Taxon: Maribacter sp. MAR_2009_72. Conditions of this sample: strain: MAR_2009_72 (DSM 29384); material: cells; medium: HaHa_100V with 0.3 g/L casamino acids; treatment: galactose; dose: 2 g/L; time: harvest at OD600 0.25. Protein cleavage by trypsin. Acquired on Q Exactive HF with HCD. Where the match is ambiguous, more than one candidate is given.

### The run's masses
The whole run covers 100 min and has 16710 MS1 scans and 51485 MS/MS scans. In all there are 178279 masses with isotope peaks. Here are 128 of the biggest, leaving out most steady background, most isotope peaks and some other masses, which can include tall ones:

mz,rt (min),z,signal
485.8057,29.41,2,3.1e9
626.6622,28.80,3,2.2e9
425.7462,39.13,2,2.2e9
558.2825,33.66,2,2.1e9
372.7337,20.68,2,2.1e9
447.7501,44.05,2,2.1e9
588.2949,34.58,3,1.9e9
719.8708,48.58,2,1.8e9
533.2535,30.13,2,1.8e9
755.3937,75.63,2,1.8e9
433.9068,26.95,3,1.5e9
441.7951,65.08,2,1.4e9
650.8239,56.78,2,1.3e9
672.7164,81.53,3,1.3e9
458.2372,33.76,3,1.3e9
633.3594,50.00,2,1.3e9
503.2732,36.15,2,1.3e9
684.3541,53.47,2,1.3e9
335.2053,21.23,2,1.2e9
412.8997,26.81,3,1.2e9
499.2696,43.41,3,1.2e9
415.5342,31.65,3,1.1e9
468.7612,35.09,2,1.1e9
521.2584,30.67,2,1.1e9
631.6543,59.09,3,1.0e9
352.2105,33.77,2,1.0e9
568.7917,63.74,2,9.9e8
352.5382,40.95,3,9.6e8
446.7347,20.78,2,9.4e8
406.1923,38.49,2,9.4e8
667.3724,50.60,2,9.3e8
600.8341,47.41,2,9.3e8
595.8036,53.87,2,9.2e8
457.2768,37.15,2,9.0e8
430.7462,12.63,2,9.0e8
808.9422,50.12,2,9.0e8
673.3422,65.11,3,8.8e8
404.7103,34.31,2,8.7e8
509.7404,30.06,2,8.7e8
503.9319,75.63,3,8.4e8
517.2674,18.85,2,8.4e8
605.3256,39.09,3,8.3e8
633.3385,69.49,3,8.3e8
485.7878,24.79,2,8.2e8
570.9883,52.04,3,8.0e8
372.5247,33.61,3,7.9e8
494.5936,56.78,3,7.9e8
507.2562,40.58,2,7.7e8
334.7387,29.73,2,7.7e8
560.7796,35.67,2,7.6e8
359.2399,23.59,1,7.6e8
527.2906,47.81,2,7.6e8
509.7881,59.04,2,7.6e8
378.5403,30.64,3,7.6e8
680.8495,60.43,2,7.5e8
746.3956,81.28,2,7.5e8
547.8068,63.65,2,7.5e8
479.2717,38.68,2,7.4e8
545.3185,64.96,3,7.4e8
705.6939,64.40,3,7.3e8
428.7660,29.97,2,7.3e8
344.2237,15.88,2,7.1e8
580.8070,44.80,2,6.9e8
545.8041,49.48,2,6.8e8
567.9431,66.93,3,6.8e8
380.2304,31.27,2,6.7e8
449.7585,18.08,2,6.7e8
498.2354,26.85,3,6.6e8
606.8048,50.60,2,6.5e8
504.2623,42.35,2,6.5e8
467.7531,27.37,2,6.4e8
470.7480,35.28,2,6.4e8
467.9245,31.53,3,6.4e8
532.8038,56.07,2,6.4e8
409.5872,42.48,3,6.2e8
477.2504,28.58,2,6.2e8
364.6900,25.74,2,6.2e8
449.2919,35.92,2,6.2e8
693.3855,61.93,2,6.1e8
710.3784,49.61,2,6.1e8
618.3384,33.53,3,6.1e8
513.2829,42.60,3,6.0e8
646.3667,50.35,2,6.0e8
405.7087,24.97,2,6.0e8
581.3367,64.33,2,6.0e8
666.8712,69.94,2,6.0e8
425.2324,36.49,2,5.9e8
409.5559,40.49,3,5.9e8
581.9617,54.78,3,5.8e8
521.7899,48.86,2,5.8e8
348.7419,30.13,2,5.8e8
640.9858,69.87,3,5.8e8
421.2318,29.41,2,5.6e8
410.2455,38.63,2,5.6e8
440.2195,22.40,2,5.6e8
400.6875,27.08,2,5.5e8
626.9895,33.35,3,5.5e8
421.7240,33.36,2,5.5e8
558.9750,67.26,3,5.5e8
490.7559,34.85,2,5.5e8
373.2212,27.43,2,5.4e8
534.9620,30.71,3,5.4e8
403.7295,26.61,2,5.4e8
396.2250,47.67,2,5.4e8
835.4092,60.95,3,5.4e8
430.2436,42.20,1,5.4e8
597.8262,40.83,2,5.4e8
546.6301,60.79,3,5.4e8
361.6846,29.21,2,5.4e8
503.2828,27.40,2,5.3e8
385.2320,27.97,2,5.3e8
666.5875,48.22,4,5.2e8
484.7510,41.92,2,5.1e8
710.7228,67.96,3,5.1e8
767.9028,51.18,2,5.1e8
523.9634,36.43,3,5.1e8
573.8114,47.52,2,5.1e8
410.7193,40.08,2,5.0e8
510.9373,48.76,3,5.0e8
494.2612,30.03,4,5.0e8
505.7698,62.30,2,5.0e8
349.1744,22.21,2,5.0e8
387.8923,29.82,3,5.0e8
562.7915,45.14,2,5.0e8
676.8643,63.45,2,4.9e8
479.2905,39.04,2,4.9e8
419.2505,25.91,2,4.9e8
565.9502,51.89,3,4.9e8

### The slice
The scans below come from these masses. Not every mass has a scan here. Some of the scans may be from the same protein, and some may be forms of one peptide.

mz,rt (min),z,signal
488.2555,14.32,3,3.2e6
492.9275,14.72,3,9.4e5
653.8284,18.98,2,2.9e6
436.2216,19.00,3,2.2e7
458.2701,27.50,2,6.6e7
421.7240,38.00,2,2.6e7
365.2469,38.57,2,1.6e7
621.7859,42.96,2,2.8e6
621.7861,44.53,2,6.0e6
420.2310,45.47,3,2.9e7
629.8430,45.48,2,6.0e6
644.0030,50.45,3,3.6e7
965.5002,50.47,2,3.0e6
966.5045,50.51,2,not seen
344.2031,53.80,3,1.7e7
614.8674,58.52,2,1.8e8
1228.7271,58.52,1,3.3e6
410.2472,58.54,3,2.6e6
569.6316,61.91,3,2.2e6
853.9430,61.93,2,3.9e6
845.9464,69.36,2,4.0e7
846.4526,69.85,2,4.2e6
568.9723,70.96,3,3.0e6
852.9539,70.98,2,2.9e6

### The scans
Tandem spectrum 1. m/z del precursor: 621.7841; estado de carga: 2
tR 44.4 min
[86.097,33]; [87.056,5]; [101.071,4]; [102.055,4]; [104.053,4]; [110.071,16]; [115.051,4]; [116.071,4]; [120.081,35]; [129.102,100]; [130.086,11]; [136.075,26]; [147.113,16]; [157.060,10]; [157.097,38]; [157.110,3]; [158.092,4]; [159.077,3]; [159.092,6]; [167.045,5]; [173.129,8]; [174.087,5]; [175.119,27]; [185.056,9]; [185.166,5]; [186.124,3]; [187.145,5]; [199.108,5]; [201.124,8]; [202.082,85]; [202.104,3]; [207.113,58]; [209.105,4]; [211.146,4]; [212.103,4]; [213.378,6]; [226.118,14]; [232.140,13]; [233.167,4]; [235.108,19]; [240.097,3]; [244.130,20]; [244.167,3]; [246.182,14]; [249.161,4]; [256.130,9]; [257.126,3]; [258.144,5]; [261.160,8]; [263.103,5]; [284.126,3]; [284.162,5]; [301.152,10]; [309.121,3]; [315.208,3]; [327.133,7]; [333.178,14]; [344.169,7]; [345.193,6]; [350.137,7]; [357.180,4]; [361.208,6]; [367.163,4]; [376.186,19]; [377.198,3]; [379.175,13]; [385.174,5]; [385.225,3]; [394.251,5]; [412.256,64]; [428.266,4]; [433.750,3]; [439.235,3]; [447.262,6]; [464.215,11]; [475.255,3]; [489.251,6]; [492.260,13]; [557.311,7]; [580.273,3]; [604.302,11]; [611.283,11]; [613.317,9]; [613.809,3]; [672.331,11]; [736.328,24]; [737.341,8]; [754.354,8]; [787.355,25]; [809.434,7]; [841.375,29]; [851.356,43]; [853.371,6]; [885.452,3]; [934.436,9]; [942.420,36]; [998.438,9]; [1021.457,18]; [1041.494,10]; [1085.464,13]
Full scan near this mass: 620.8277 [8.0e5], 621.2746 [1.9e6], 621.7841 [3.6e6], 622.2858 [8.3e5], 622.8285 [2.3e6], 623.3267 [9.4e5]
Peak assignments: [(147.113, "y1 +K"), (333.178, "y3 +GE"), (464.215, "y4 +M"), (611.283, "y5 +F"), (841.375, "y7 +TE"), (942.420, "y8 +T"), (1041.494, "y9 +V"), (202.082, "b2 +SN"), (301.152, "b3 +V"), (129.102, "y1-H2O"), (130.086, "y1-NH3"), (258.144, "y2-H2O"), (185.056, "b2-NH3"), (284.126, "b3-NH3"), (385.174, "b4-NH3"), (174.087, "a2"), (87.056, "Imm-N"), (102.055, "Imm-E"), (104.053, "Imm-M"), (120.081, "Imm-F")]
Suggested sequence: SNVTTEFMGEK
Assignment confidence: high
From: Amidohydrolase (SAMN05192545_1751, A0ABY0UG99, Maribacter dokdonensis)

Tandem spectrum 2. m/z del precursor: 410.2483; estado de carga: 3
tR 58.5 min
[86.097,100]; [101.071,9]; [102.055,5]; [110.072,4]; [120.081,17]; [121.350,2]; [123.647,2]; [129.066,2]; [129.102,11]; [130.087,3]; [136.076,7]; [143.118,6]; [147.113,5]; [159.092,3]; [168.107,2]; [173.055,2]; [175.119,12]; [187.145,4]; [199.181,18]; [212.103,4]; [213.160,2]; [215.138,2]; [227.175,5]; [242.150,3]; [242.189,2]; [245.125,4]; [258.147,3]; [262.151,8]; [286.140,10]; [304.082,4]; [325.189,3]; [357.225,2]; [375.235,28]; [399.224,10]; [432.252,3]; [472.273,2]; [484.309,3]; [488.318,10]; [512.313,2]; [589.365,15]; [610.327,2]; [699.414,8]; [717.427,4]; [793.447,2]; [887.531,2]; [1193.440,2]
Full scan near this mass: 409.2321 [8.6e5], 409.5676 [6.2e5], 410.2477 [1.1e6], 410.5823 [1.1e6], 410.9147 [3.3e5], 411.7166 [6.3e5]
Peak assignments: [(175.119, "y1 +R"), (262.151, "y2 +S"), (375.235, "y3 +I"), (488.318, "y4 +I"), (589.365, "y5 +T"), (717.427, "y6 +Q"), (887.531, "y8 +GL"), (227.175, "b2 +II"), (399.224, "b4 +DG"), (512.313, "b5 +L"), (245.125, "y2-NH3"), (357.225, "y3-H2O"), (699.414, "y6-H2O"), (199.181, "a2"), (173.055, "internal-DG"), (187.145, "internal-TI-CO"), (215.138, "internal-TI"), (242.150, "internal-LQ"), (286.140, "internal-IDG"), (86.097, "Imm-L/I"), (101.071, "Imm-Q")]
Suggested sequence: IIDGLQTIISR
Assignment confidence: very high
From: Amidohydrolase (SAMN05192545_1751, A0ABY0UG99, Maribacter dokdonensis)

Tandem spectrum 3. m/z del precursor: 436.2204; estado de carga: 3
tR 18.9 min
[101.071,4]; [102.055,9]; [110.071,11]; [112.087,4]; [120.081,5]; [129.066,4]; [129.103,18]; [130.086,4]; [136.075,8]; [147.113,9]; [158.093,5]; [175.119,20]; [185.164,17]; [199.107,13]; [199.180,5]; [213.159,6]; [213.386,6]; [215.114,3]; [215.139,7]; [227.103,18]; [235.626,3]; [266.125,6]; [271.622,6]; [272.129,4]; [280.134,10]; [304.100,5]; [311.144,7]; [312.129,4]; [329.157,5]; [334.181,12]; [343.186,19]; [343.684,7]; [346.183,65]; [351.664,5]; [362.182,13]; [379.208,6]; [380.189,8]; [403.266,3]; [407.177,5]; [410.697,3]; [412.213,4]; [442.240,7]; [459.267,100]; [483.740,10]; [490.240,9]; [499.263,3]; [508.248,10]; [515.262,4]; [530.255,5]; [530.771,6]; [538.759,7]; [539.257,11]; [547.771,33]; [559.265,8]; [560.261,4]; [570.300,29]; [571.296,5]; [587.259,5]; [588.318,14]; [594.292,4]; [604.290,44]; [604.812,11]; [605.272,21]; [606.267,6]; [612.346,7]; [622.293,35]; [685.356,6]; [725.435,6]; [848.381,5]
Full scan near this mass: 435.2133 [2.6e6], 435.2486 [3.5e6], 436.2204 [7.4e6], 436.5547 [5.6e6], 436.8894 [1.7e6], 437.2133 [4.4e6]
Peak assignments: [(175.119, "y1 +R"), (346.183, "y3 +GN"), (459.267, "y4 +L"), (588.318, "y5 +E"), (685.356, "y6 +P"), (343.186, "y6++"), (380.189, "b3 +EIH"), (508.248, "b4 +Q"), (622.293, "b5 +N"), (848.381, "b7 +PE"), (158.093, "y1-NH3"), (329.157, "y3-NH3"), (442.240, "y4-NH3"), (570.300, "y5-H2O"), (334.181, "y6-H2O++"), (362.182, "b3-H2O"), (490.240, "b4-H2O"), (604.290, "b5-H2O"), (605.272, "b5-NH3"), (351.664, "b6-NH3++"), (102.055, "a1"), (215.139, "a2"), (199.107, "internal-PE-CO"), (227.103, "internal-PE"), (266.125, "internal-HQ"), (379.208, "internal-IHQ"), (101.071, "Imm-Q"), (110.071, "Imm-H"), (112.087, "Imm-R-NH3")]
Suggested sequence: EIHQNPELGNR
Assignment confidence: very high
From: Amidohydrolase (SAMN05192545_1751, A0ABY0UG99, Maribacter dokdonensis)

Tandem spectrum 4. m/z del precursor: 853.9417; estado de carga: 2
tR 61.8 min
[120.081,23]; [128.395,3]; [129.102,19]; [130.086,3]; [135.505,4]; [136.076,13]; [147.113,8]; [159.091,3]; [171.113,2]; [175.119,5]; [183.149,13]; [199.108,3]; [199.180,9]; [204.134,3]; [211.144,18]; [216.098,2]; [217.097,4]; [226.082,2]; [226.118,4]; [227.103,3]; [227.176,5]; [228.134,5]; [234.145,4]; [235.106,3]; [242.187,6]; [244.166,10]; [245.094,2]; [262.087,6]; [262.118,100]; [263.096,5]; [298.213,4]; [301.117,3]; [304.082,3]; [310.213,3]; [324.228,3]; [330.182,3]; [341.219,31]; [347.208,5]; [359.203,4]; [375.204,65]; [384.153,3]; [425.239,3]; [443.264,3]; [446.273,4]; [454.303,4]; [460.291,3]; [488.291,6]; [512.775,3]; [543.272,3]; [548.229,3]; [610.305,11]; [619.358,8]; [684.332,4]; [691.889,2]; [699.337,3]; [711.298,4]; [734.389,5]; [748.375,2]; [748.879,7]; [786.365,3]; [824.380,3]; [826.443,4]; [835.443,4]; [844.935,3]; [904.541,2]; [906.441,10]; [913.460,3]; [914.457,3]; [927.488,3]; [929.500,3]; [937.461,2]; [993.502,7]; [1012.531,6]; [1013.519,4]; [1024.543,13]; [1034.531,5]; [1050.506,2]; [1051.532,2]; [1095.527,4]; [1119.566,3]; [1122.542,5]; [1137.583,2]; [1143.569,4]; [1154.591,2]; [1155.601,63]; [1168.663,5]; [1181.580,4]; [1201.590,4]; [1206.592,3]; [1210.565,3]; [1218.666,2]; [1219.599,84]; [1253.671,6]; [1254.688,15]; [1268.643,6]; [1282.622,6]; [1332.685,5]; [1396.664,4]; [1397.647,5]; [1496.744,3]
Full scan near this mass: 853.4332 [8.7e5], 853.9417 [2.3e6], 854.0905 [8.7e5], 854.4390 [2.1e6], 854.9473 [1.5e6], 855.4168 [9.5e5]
Peak assignments: [(175.119, "y1 +R"), (446.273, "y4 +GTI"), (835.443, "y7 +EM[Oxidation]I"), (993.502, "y9 +SA"), (1122.542, "y10 +E"), (1219.599, "y11 +P"), (610.305, "y11++"), (1332.685, "y12 +I"), (262.118, "b2 +FN"), (375.204, "b3 +I"), (488.291, "b4 +I"), (929.500, "y9-CH4SO"), (1155.601, "y11-CH4SO"), (1201.590, "y11-H2O"), (245.094, "b2-NH3"), (347.208, "a3"), (460.291, "a4"), (844.935, "prec-H2O++"), (171.113, "internal-IG"), (183.149, "internal-IP-CO"), (199.108, "internal-PE-CO"), (199.180, "internal-II-CO"), (211.144, "internal-IP"), (227.103, "internal-PE"), (227.176, "internal-II"), (228.134, "internal-NI"), (324.228, "internal-IIP"), (341.219, "internal-NII"), (120.081, "Imm-F")]
Suggested sequence: FNIIPESAEM[Oxidation]IGTIR
Assignment confidence: very high
From: Amidohydrolase (SAMN05192545_1751, A0ABY0UG99, Maribacter dokdonensis)

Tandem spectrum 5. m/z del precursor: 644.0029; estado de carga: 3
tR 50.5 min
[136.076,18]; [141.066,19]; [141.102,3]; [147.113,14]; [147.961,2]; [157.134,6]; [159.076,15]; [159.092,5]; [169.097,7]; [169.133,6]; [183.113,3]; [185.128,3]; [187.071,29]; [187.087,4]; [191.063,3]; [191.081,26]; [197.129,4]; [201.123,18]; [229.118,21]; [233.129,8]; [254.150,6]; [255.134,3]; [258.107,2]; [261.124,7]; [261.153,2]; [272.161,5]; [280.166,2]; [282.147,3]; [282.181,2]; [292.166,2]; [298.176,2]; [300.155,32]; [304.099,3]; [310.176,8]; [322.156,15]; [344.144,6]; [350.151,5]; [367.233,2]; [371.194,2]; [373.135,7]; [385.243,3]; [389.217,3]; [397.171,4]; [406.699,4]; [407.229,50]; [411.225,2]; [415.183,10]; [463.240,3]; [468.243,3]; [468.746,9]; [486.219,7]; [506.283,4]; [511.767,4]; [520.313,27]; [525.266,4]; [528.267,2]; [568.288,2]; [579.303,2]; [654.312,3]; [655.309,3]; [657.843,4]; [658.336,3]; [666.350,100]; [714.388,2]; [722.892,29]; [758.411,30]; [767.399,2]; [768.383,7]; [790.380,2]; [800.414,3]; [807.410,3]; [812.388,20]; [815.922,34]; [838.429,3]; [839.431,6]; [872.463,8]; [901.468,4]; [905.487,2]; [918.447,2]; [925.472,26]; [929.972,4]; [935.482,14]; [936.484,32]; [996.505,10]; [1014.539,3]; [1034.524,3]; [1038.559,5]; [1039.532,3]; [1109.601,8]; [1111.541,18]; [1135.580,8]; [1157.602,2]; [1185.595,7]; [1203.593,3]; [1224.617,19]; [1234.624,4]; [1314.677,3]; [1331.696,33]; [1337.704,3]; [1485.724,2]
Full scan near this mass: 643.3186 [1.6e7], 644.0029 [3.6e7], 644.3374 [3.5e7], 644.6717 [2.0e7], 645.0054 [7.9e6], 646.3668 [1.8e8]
Peak assignments: [(147.113, "y1 +K"), (310.176, "y2 +Y"), (407.229, "y3 +P"), (520.313, "y4 +L"), (905.487, "y7 +RND"), (1034.524, "y8 +E"), (1135.580, "y9 +T"), (568.288, "y9++"), (1331.696, "y11 +PV"), (666.350, "y11++"), (722.892, "y12++ +L"), (758.411, "y13++ +A"), (815.922, "y14++ +D"), (872.463, "y15++ +I"), (929.972, "y16++ +D"), (187.071, "b2 +AD"), (300.155, "b3 +I"), (415.183, "b4 +D"), (486.219, "b5 +A"), (292.166, "y2-H2O"), (389.217, "y3-H2O"), (1314.677, "y11-NH3"), (657.843, "y11-NH3++"), (714.388, "y12-NH3++"), (807.410, "y14-NH3++"), (282.147, "b3-H2O"), (397.171, "b4-H2O"), (159.076, "a2"), (272.161, "a3"), (157.134, "internal-AL-CO"), (169.133, "internal-PV-CO"), (183.113, "internal-VT-H2O"), (185.128, "internal-AL"), (197.129, "internal-PV"), (201.123, "internal-VT"), (229.118, "internal-DI"), (233.129, "internal-PY-CO"), (261.124, "internal-PY"), (280.166, "internal-PVT-H2O"), (282.181, "internal-ALP"), (298.176, "internal-PVT"), (344.144, "internal-DID"), (136.076, "Imm-Y")]
Suggested sequence: ADIDALPVTERNDLPYK
Assignment confidence: very high
From: Amidohydrolase (SAMN05192545_1751, A0ABY0UG99, Maribacter dokdonensis)
Likely co-fragmented peptide: YWPAIETYNK, charge 2, m/z 642.82; its peaks: y2 261.153, b2 350.151, y4 525.266, y5 654.312, y7 838.429, y8 935.482

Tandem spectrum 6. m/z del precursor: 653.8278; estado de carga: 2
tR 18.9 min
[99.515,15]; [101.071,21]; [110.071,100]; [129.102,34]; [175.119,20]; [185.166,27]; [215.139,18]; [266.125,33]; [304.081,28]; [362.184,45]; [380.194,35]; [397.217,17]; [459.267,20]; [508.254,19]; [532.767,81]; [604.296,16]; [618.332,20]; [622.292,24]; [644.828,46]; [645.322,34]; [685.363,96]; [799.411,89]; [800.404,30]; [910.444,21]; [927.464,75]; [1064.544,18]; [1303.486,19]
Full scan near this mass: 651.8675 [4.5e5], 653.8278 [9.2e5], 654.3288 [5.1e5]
Same neutral mass as scan 3, at another charge and at about the same time. Shared peaks include that scan's b3, b4, b5, y1, y4 and y6.
Peak assignments: [(175.119, "y1 +R"), (459.267, "y4 +LGN"), (685.363, "y6 +PE"), (799.411, "y7 +N"), (927.464, "y8 +Q"), (532.767, "y9++ +H"), (380.194, "b3 +EIH"), (508.254, "b4 +Q"), (622.292, "b5 +N"), (910.444, "y8-NH3"), (362.184, "b3-H2O"), (215.139, "a2"), (644.828, "prec-H2O++"), (645.322, "prec-NH3++"), (266.125, "internal-HQ"), (101.071, "Imm-Q"), (110.071, "Imm-H")]
Suggested sequence: EIHQNPELGNR
Assignment confidence: very high
From: Amidohydrolase (SAMN05192545_1751, A0ABY0UG99, Maribacter dokdonensis)

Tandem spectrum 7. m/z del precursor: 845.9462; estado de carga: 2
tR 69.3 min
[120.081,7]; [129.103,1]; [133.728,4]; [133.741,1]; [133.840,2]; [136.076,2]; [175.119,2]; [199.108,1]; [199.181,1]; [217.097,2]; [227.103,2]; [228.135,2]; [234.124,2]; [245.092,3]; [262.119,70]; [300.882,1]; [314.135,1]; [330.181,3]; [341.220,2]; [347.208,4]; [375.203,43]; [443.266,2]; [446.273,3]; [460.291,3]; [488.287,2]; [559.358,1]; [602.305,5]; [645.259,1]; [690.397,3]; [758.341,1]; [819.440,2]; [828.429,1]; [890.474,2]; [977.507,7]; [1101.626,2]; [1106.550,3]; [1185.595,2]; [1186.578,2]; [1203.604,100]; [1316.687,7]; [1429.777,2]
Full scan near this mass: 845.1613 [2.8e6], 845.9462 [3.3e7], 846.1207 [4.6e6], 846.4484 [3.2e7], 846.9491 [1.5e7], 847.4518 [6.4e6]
Relative to scan 4, the neutral mass is about 15.99 Da lighter. Shared peaks include scan 4's b2, b3, b4, y1 and y4. Shifted by that mass, divided by the ion's charge: scan 4's y7 to 819.440, y9 to 977.507, y10 to 1106.550, y11 to 1203.604, y11++ to 602.305.
Peak assignments: [(175.119, "y1 +R"), (446.273, "y4 +GTI"), (559.358, "y5 +I"), (690.397, "y6 +M"), (819.440, "y7 +E"), (890.474, "y8 +A"), (977.507, "y9 +S"), (1106.550, "y10 +E"), (1203.604, "y11 +P"), (602.305, "y11++"), (1316.687, "y12 +I"), (1429.777, "y13 +I"), (262.119, "b2 +FN"), (375.203, "b3 +I"), (488.287, "b4 +I"), (1185.595, "y11-H2O"), (1186.578, "y11-NH3"), (245.092, "b2-NH3"), (234.124, "a2"), (347.208, "a3"), (460.291, "a4"), (199.108, "internal-PE-CO"), (227.103, "internal-PE"), (228.135, "internal-NI"), (314.135, "internal-PES"), (341.220, "internal-NII"), (645.259, "internal-PESAEM"), (120.081, "Imm-F")]
Suggested sequence: FNIIPESAEMIGTIR
Assignment confidence: very high
From: Amidohydrolase (SAMN05192545_1751, A0ABY0UG99, Maribacter dokdonensis)

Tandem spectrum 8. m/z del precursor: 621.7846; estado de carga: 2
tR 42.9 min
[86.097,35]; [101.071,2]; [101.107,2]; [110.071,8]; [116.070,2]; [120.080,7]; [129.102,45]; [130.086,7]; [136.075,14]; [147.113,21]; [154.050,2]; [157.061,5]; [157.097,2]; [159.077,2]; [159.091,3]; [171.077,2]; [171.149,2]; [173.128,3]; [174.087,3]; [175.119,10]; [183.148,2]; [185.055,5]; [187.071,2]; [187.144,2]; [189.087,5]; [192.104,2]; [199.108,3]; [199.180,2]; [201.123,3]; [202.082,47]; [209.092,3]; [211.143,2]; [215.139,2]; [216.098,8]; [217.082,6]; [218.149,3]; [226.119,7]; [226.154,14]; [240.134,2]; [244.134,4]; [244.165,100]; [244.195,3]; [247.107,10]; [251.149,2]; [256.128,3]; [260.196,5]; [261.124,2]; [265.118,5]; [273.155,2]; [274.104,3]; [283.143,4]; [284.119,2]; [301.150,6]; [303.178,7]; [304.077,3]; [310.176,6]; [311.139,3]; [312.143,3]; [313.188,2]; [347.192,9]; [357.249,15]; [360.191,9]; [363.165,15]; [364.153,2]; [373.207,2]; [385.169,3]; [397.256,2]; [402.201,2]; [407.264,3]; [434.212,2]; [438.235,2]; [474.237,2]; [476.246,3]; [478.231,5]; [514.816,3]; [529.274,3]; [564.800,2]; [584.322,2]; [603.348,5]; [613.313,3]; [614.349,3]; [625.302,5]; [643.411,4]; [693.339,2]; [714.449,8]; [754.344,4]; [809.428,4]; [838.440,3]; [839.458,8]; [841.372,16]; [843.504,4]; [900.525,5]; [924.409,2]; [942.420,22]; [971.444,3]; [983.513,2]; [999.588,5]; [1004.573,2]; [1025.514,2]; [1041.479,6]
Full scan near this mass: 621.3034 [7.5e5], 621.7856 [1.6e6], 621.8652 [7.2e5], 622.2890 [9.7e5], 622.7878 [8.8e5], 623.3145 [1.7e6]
The same precursor as scan 1, but 2 min earlier. The peaks in common include that scan's b2, b3, y1, y7, y8 and y9.
Peak assignments: [(147.113, "y1 +K"), (841.372, "y7"), (942.420, "y8 +T"), (1041.479, "y9 +V"), (202.082, "b2 +SN"), (301.150, "b3 +V"), (402.201, "b4 +T"), (129.102, "y1-H2O"), (130.086, "y1-NH3"), (924.409, "y8-H2O"), (185.055, "b2-NH3"), (283.143, "b3-H2O"), (284.119, "b3-NH3"), (385.169, "b4-NH3"), (174.087, "a2"), (273.155, "a3"), (101.107, "Imm-K"), (120.080, "Imm-F")]
Suggested sequence: SNVTTEFMGEK
Assignment confidence: high
From: Amidohydrolase (SAMN05192545_1751, A0ABY0UG99, Maribacter dokdonensis)

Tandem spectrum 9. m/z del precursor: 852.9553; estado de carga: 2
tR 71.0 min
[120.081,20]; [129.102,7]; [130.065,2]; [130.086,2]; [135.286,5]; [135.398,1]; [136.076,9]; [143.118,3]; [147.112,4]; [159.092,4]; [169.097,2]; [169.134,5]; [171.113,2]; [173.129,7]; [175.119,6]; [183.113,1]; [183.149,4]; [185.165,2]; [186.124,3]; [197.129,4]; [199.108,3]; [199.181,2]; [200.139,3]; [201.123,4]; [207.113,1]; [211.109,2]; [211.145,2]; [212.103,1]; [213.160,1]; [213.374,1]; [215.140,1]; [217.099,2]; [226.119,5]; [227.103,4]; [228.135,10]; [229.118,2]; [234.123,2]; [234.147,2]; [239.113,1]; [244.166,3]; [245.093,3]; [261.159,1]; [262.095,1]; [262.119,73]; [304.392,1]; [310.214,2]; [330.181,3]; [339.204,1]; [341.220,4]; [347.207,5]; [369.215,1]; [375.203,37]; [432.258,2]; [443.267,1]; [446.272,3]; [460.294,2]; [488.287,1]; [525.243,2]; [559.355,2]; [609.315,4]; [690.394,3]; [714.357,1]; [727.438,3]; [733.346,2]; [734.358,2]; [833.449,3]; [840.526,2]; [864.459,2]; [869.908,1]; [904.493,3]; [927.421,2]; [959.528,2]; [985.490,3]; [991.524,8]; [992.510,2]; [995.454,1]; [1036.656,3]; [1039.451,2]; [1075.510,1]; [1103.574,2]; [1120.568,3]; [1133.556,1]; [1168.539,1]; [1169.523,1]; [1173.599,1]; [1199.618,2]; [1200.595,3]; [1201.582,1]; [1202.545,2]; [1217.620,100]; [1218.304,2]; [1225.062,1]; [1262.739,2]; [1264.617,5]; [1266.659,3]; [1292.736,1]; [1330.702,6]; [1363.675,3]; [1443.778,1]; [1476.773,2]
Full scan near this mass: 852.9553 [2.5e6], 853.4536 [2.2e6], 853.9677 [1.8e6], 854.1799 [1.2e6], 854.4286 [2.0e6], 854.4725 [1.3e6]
Compared with scan 7, the neutral mass is about 14.02 Da heavier. Recurring here: scan 7's b2, b3, b4, y1, y4, y5 and y6. Moved by the same mass: scan 7's y7 to 833.449, y8 to 904.493, y9 to 991.524, y10 to 1120.568, y11 to 1217.620.
Peak assignments: [(175.119, "y1 +R"), (446.272, "y4 +GTI"), (559.355, "y5 +I"), (690.394, "y6 +M"), (833.449, "y7 +E[Methyl]"), (904.493, "y8 +A"), (991.524, "y9 +S"), (1120.568, "y10 +E"), (1217.620, "y11 +P"), (609.315, "y11++"), (1330.702, "y12 +I"), (1443.778, "y13 +I"), (262.119, "b2 +FN"), (375.203, "b3 +I"), (488.287, "b4 +I"), (1199.618, "y11-H2O"), (1200.595, "y11-NH3"), (245.093, "b2-NH3"), (234.123, "a2"), (347.207, "a3"), (460.294, "a4"), (143.118, "internal-IG-CO"), (171.113, "internal-IG"), (183.149, "internal-IP-CO"), (197.129, "internal-TI-H2O"), (199.108, "internal-PE-CO"), (200.139, "internal-NI-CO"), (211.145, "internal-IP"), (215.140, "internal-TI"), (227.103, "internal-PE"), (228.135, "internal-NI"), (341.220, "internal-NII"), (120.081, "Imm-F")]
Suggested sequence: FNIIPESAE[Methyl]MIGTIR
Assignment confidence: high
From: Amidohydrolase (SAMN05192545_1751, A0ABY0UG99, Maribacter dokdonensis)

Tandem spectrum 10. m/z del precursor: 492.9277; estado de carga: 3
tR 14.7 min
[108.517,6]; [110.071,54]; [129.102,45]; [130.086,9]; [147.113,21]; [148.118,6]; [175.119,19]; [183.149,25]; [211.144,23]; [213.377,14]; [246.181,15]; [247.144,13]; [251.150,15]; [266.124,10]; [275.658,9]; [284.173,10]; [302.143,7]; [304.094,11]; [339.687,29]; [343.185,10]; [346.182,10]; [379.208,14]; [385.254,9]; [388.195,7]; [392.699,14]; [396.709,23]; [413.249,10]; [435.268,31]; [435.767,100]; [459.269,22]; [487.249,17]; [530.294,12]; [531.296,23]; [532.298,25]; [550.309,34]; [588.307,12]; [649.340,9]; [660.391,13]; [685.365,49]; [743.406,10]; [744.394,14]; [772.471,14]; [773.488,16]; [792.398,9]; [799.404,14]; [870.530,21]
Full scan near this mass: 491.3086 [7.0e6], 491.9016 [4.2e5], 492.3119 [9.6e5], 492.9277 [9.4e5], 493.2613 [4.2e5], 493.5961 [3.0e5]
Against scan 6, the neutral mass is about 170.12 Da heavier. Recurring here: scan 6's y1, y4, y6 and y7. Shifted by that mass: that scan's b3 to 550.309 (b4 here), b5 to 792.398 (b6 here).
Peak assignments: [(175.119, "y1 +R"), (346.182, "y3 +GN"), (459.269, "y4 +L"), (588.307, "y5 +E"), (685.365, "y6 +P"), (343.185, "y6++"), (799.404, "y7 +N"), (413.249, "b3 +RE[Methyl]I"), (550.309, "b4 +H"), (275.658, "b4++"), (339.687, "b5++ +Q"), (792.398, "b6 +N"), (396.709, "b6++"), (532.298, "b4-H2O"), (388.195, "b6-NH3++"), (385.254, "a3"), (487.249, "prec-NH3+++"), (251.150, "internal-IH"), (266.124, "internal-HQ"), (379.208, "internal-IHQ"), (110.071, "Imm-H")]
Suggested sequence: RE[Methyl]IHQNPELGNR
Assignment confidence: moderate
Not ruled out: R[Methyl]EIHQNPELGNR, very low
Same sequence; the site is what is uncertain.
From: Amidohydrolase (SAMN05192545_1751, A0ABY0UG99, Maribacter dokdonensis)

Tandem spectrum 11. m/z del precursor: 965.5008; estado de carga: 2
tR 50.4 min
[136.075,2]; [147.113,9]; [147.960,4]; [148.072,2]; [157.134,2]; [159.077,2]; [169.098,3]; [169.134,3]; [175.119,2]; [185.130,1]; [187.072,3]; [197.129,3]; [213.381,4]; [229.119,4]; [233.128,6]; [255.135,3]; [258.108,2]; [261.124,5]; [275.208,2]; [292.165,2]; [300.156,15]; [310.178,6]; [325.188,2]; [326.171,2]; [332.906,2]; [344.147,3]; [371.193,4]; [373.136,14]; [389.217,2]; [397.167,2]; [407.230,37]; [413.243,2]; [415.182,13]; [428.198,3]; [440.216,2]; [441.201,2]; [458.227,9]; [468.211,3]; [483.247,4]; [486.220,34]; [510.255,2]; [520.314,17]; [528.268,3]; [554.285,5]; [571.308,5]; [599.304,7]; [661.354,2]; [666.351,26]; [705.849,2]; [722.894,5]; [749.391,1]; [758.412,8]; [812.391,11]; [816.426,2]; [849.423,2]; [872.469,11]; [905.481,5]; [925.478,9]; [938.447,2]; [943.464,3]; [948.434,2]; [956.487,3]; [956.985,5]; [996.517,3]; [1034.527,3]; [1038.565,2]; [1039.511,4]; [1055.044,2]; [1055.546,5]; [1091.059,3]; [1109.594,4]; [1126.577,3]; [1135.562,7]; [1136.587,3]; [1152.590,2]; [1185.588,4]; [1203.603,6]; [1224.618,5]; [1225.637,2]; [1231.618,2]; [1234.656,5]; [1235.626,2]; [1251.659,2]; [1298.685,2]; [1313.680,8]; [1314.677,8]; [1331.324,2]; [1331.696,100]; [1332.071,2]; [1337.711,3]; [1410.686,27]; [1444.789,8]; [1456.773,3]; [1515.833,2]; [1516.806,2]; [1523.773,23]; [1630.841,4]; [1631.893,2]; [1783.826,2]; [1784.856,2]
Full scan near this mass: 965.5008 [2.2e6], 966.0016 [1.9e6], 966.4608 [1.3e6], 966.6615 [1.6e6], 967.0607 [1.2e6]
The same neutral mass as scan 5, at another charge and at about the same time. Shared peaks include that scan's y4, y7, y8, y11, y11++, y12++, y13++ and y15++.
Peak assignments: [(147.113, "y1 +K"), (310.178, "y2 +Y"), (407.230, "y3 +P"), (520.314, "y4 +L"), (749.391, "y6 +ND"), (905.481, "y7 +R"), (1034.527, "y8 +E"), (1331.696, "y11 +PVT"), (666.351, "y11++"), (1444.789, "y12 +L"), (722.894, "y12++"), (758.412, "y13++ +A"), (1630.841, "y14 +D"), (872.469, "y15++ +I"), (187.072, "b2 +AD"), (300.156, "b3 +I"), (415.182, "b4 +D"), (486.220, "b5 +A"), (599.304, "b6 +L"), (1410.686, "b13"), (705.849, "b13++"), (1523.773, "b14 +L"), (292.165, "y2-H2O"), (389.217, "y3-H2O"), (1313.680, "y11-H2O"), (1314.677, "y11-NH3"), (468.211, "b5-H2O"), (159.077, "a2"), (458.227, "a5"), (571.308, "a6"), (956.487, "prec-H2O++"), (956.985, "prec-NH3++"), (157.134, "internal-AL-CO"), (169.134, "internal-PV-CO"), (185.130, "internal-AL"), (197.129, "internal-PV"), (229.119, "internal-DI"), (233.128, "internal-PY-CO"), (261.124, "internal-PY"), (326.171, "internal-DLP"), (344.147, "internal-DID"), (413.243, "internal-IDAL"), (440.216, "internal-NDLP"), (136.075, "Imm-Y")]
Suggested sequence: ADIDALPVTERNDLPYK
Assignment confidence: very high
From: Amidohydrolase (SAMN05192545_1751, A0ABY0UG99, Maribacter dokdonensis)

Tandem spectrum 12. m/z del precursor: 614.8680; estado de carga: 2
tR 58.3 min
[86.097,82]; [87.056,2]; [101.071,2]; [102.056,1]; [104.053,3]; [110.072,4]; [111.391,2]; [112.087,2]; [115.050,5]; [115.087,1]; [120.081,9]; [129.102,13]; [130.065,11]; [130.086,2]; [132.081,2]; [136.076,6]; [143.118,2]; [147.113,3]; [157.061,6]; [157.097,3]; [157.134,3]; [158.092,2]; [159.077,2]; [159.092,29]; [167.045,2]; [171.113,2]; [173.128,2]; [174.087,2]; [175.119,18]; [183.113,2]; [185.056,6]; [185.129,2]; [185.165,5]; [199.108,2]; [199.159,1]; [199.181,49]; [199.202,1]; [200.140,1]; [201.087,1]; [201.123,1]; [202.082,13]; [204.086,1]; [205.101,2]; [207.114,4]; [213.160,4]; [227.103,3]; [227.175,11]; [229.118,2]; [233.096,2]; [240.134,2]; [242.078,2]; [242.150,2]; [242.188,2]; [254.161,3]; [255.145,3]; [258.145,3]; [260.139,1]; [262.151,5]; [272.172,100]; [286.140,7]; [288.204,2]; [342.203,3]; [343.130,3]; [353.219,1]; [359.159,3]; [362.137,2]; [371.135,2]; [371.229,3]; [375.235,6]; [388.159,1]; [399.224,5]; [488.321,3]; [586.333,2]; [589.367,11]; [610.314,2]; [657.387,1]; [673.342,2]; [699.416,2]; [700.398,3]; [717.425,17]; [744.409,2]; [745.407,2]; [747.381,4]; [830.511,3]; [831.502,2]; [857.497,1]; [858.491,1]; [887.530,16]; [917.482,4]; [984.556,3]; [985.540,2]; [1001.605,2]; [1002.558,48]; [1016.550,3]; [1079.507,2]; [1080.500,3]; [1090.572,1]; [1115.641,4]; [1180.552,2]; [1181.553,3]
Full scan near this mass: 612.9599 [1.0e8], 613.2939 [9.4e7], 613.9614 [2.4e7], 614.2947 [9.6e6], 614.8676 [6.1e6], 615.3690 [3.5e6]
The same neutral mass as scan 2, in a different charge state and at about the same time. Recurring here: that scan's b4, y1, y2, y3, y4, y5, y6 and y8.
Peak assignments: [(175.119, "y1 +R"), (262.151, "y2 +S"), (375.235, "y3 +I"), (488.321, "y4 +I"), (589.367, "y5 +T"), (717.425, "y6 +Q"), (830.511, "y7 +L"), (887.530, "y8 +G"), (1002.558, "y9 +D"), (1115.641, "y10 +I"), (227.175, "b2 +II"), (342.203, "b3 +D"), (399.224, "b4 +G"), (158.092, "y1-NH3"), (699.416, "y6-H2O"), (700.398, "y6-NH3"), (984.556, "y9-H2O"), (985.540, "y9-NH3"), (199.181, "a2"), (371.229, "a4"), (143.118, "internal-GL-CO"), (171.113, "internal-GL"), (173.128, "internal-IS-CO"), (183.113, "internal-IS-H2O"), (201.123, "internal-IS"), (229.118, "internal-ID"), (242.150, "internal-LQ"), (286.140, "internal-IDG"), (86.097, "Imm-L/I"), (101.071, "Imm-Q"), (112.087, "Imm-R-NH3")]
Suggested sequence: IIDGLQTIISR
Assignment confidence: very high
From: Amidohydrolase (SAMN05192545_1751, A0ABY0UG99, Maribacter dokdonensis)

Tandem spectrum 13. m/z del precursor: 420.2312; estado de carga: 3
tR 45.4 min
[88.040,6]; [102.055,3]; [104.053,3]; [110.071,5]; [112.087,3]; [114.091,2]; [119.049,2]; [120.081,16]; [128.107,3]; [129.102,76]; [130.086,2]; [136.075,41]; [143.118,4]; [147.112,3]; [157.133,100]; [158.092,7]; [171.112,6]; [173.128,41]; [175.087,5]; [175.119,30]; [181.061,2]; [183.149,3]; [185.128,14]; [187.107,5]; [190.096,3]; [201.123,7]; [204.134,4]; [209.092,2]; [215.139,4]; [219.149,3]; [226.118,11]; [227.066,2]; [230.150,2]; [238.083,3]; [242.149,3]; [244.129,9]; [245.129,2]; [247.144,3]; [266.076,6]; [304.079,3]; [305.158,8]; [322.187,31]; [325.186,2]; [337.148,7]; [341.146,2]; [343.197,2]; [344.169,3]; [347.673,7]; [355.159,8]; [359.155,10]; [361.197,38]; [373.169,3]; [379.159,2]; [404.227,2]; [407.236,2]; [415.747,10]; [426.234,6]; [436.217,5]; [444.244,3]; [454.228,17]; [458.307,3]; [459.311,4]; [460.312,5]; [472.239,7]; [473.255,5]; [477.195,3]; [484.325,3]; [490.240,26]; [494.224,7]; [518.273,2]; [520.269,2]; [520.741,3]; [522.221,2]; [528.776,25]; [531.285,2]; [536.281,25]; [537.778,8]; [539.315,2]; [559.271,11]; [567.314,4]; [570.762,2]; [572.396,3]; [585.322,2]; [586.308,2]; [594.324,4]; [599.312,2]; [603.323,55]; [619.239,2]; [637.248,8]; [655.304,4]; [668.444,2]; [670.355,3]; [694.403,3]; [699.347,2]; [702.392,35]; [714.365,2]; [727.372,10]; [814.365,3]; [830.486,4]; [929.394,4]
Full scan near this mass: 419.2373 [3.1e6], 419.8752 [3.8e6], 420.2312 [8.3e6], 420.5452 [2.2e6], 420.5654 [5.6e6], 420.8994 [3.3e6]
Peak assignments: [(175.119, "y1 +R"), (361.197, "y2 +W"), (490.240, "y3 +E"), (603.323, "y4 +I"), (702.392, "y5 +V"), (830.486, "y6 +K"), (415.747, "y6++"), (473.255, "y7++ +D"), (537.778, "y8++ +E"), (594.324, "y9++ +I"), (185.128, "b2 +AI"), (158.092, "y1-NH3"), (344.169, "y2-NH3"), (407.236, "y6-NH3++"), (528.776, "y8-H2O++"), (157.133, "a2"), (244.129, "internal-DK"), (343.197, "internal-DKV"), (355.159, "internal-EDK-H2O"), (373.169, "internal-EDK"), (472.239, "internal-EDKV"), (88.040, "Imm-D"), (102.055, "Imm-E"), (112.087, "Imm-R-NH3")]
Suggested sequence: AIEDKVIEWR
Assignment confidence: very high
From: a variant or close relative of Amidohydrolase (SAMN05192545_1751, A0ABY0UG99, Maribacter dokdonensis)
Likely co-fragmented peptide: SIKDDYDVFR, charge 3, m/z 419.88; its peaks: b2 201.123, y2 322.187, b4 444.244, y4 536.281, b5 559.271, y5 699.347, y7 929.394

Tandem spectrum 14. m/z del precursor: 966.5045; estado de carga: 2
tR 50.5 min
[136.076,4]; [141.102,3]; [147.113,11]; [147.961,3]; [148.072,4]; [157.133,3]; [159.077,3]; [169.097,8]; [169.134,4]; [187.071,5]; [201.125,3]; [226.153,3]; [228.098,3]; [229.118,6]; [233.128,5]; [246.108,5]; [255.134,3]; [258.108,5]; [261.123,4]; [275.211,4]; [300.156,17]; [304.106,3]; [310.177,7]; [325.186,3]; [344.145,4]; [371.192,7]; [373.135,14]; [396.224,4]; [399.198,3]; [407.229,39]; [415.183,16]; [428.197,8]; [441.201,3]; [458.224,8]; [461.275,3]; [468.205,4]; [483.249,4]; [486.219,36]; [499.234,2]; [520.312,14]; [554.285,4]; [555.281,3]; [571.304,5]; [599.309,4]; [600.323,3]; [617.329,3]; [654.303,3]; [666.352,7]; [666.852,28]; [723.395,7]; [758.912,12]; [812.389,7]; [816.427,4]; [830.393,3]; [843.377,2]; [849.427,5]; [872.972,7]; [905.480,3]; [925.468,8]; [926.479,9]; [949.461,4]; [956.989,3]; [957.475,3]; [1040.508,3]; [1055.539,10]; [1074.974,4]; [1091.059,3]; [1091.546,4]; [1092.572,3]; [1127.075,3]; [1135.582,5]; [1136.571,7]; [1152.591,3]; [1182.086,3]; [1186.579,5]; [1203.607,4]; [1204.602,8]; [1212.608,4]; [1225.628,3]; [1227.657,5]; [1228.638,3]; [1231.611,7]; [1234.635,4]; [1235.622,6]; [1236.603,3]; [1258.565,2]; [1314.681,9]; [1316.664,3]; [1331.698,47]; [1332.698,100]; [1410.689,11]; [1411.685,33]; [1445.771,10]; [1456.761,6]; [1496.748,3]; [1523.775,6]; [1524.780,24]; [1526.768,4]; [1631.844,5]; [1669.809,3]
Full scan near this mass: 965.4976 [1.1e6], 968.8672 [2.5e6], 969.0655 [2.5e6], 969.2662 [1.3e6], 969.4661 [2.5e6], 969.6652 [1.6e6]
Peak assignments: [(147.113, "y1 +K"), (310.177, "y2 +Y"), (407.229, "y3 +P"), (520.312, "y4 +L"), (1136.571, "y9"), (1235.622, "y10 +V"), (1332.698, "y11 +P"), (666.852, "y11++"), (1445.771, "y12 +L"), (723.395, "y12++"), (758.912, "y13++ +A"), (1631.844, "y14 +D"), (816.427, "y14++"), (872.972, "y15++ +I"), (187.071, "b2 +AD"), (300.156, "b3 +I"), (415.183, "b4 +D"), (486.219, "b5 +A"), (599.309, "b6 +L"), (1411.685, "b13"), (1524.780, "b14 +L"), (617.329, "y5-H2O"), (1314.681, "y11-H2O"), (468.205, "b5-H2O"), (159.077, "a2"), (956.989, "prec-H2O++"), (957.475, "prec-NH3++"), (201.125, "internal-VT"), (229.118, "internal-DI"), (441.201, "internal-N[Deamidated]DLP"), (136.076, "Imm-Y")]
Suggested sequence: ADIDALPVTERN[Deamidated]DLPYK via the M+1 peak
Assignment confidence: high
From: Amidohydrolase (SAMN05192545_1751, A0ABY0UG99, Maribacter dokdonensis)

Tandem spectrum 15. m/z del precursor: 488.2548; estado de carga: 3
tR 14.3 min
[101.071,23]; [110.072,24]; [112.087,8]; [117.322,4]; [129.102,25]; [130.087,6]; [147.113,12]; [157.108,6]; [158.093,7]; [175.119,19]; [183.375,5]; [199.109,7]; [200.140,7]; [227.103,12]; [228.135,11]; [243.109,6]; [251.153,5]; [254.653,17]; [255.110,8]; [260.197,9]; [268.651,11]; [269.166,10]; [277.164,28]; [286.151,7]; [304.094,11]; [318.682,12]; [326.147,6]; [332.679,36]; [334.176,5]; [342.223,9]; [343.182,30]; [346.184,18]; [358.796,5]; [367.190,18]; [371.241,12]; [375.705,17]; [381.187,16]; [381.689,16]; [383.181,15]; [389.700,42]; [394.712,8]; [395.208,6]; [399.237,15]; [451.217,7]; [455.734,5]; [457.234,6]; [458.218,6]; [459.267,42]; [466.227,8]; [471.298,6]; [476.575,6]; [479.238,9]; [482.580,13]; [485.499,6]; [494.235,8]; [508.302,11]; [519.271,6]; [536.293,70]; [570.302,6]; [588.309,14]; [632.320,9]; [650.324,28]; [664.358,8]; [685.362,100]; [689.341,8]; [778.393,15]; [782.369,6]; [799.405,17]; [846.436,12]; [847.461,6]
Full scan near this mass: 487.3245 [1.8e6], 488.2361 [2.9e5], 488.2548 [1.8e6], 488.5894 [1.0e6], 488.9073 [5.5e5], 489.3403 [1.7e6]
Relative to scan 6, the neutral mass is about 156.10 Da heavier. Recurring here: that scan's y1, y4, y6 and y7. Shifted by that mass: that scan's b3 to 536.293 (b4 here), b4 to 664.358 (b5 here), b5 to 778.393 (b6 here).
Peak assignments: [(175.119, "y1 +R"), (346.184, "y3 +GN"), (459.267, "y4 +L"), (588.309, "y5 +E"), (685.362, "y6 +P"), (343.182, "y6++"), (799.405, "y7 +N"), (286.151, "b2 +RE"), (399.237, "b3 +I"), (536.293, "b4 +H"), (268.651, "b4++"), (664.358, "b5 +Q"), (332.679, "b5++"), (778.393, "b6 +N"), (389.700, "b6++"), (157.108, "y1-H2O"), (158.093, "y1-NH3"), (570.302, "y5-H2O"), (334.176, "y6-H2O++"), (782.369, "y7-NH3"), (519.271, "b4-NH3"), (381.187, "b6-NH3++"), (494.235, "b8-NH3++"), (371.241, "a3"), (508.302, "a4"), (482.580, "prec-NH3+++"), (199.109, "internal-PE-CO"), (227.103, "internal-PE"), (243.109, "internal-QN"), (101.071, "Imm-Q"), (110.072, "Imm-H"), (112.087, "Imm-R-NH3")]
Suggested sequence: REIHQNPELGNR
Assignment confidence: very high
From: Amidohydrolase (SAMN05192545_1751, A0ABY0UG99, Maribacter dokdonensis)

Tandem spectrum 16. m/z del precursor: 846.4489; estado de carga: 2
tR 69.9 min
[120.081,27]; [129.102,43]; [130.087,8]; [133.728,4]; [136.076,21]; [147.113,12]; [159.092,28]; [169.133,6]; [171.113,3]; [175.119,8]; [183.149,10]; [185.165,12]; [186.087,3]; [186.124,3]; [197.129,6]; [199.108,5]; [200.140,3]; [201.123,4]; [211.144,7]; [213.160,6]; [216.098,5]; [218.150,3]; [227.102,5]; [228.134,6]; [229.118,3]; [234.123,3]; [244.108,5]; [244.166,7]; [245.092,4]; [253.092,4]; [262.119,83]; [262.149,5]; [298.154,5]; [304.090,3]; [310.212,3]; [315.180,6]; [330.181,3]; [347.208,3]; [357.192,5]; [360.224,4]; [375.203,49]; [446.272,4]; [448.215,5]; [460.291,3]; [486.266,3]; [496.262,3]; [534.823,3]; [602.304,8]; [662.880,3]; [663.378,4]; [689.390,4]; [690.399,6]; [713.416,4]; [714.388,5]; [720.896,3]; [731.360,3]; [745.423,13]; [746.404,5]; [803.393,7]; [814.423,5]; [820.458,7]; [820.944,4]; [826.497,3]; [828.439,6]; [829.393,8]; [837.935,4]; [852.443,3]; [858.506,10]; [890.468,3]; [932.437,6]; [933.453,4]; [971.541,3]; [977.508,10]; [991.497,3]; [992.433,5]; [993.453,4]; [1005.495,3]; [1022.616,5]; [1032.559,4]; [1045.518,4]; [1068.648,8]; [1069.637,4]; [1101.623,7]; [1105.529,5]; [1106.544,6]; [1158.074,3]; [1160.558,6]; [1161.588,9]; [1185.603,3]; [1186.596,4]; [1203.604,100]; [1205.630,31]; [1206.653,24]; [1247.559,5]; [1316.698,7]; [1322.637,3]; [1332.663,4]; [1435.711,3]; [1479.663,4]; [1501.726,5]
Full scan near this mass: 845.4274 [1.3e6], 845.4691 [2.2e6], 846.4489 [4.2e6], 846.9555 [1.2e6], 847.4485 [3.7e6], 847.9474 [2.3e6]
Peak assignments: [(175.119, "y1 +R"), (446.272, "y4 +GTI"), (690.399, "y6 +MI"), (890.468, "y8 +AE"), (977.508, "y9 +S"), (1106.544, "y10 +E"), (1203.604, "y11 +P"), (602.304, "y11++"), (1316.698, "y12 +I"), (262.119, "b2 +FN"), (375.203, "b3 +I"), (714.388, "b6 +IPE"), (1185.603, "y11-H2O"), (244.108, "b2-H2O"), (245.092, "b2-NH3"), (357.192, "b3-H2O"), (234.123, "a2"), (347.208, "a3"), (120.081, "Imm-F"), (1186.596, "y11-H2O isotope")]
Suggested sequence: FNIIPESAEMIGTIR via the M+1 peak
Assignment confidence: very high
From: Amidohydrolase (SAMN05192545_1751, A0ABY0UG99, Maribacter dokdonensis)

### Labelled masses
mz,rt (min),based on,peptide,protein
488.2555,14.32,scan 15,REIHQNPELGNR,Amidohydrolase (A0ABY0UG99)
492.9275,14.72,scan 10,RE[Methyl]IHQNPELGNR (site uncertain),Amidohydrolase (A0ABY0UG99)
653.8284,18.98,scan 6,EIHQNPELGNR,Amidohydrolase (A0ABY0UG99)
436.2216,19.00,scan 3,EIHQNPELGNR,Amidohydrolase (A0ABY0UG99)
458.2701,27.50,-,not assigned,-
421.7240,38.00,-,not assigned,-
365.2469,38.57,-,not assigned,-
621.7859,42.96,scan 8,SNVTTEFMGEK,Amidohydrolase (A0ABY0UG99)
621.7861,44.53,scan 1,SNVTTEFMGEK,Amidohydrolase (A0ABY0UG99)
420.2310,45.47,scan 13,AIEDKVIEWR,a variant or close relative of Amidohydrolase (A0ABY0UG99)
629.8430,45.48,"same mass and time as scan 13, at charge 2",AIEDKVIEWR,a variant or close relative of Amidohydrolase (A0ABY0UG99)
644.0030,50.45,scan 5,ADIDALPVTERNDLPYK,Amidohydrolase (A0ABY0UG99)
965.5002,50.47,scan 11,ADIDALPVTERNDLPYK,Amidohydrolase (A0ABY0UG99)
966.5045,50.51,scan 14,ADIDALPVTERN[Deamidated]DLPYK via the M+1 peak,Amidohydrolase (A0ABY0UG99)
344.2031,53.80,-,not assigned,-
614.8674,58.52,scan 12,IIDGLQTIISR,Amidohydrolase (A0ABY0UG99)
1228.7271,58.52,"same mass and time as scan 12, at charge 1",IIDGLQTIISR,Amidohydrolase (A0ABY0UG99)
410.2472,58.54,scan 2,IIDGLQTIISR,Amidohydrolase (A0ABY0UG99)
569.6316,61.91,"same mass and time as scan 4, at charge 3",FNIIPESAEM[Oxidation]IGTIR,Amidohydrolase (A0ABY0UG99)
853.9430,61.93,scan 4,FNIIPESAEM[Oxidation]IGTIR,Amidohydrolase (A0ABY0UG99)
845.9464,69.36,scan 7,FNIIPESAEMIGTIR,Amidohydrolase (A0ABY0UG99)
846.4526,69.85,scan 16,FNIIPESAEMIGTIR via the M+1 peak,Amidohydrolase (A0ABY0UG99)
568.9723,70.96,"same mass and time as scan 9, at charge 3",FNIIPESAE[Methyl]MIGTIR,Amidohydrolase (A0ABY0UG99)
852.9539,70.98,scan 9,FNIIPESAE[Methyl]MIGTIR,Amidohydrolase (A0ABY0UG99)

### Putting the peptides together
- Scans 1, 2, 3, 4, 5, 6, 7, 8, 9, 10, 11, 12, 13, 14, 15 and 16: 7 peptides of Amidohydrolase (SAMN05192545_1751, A0ABY0UG99, Maribacter dokdonensis) or of its close relatives.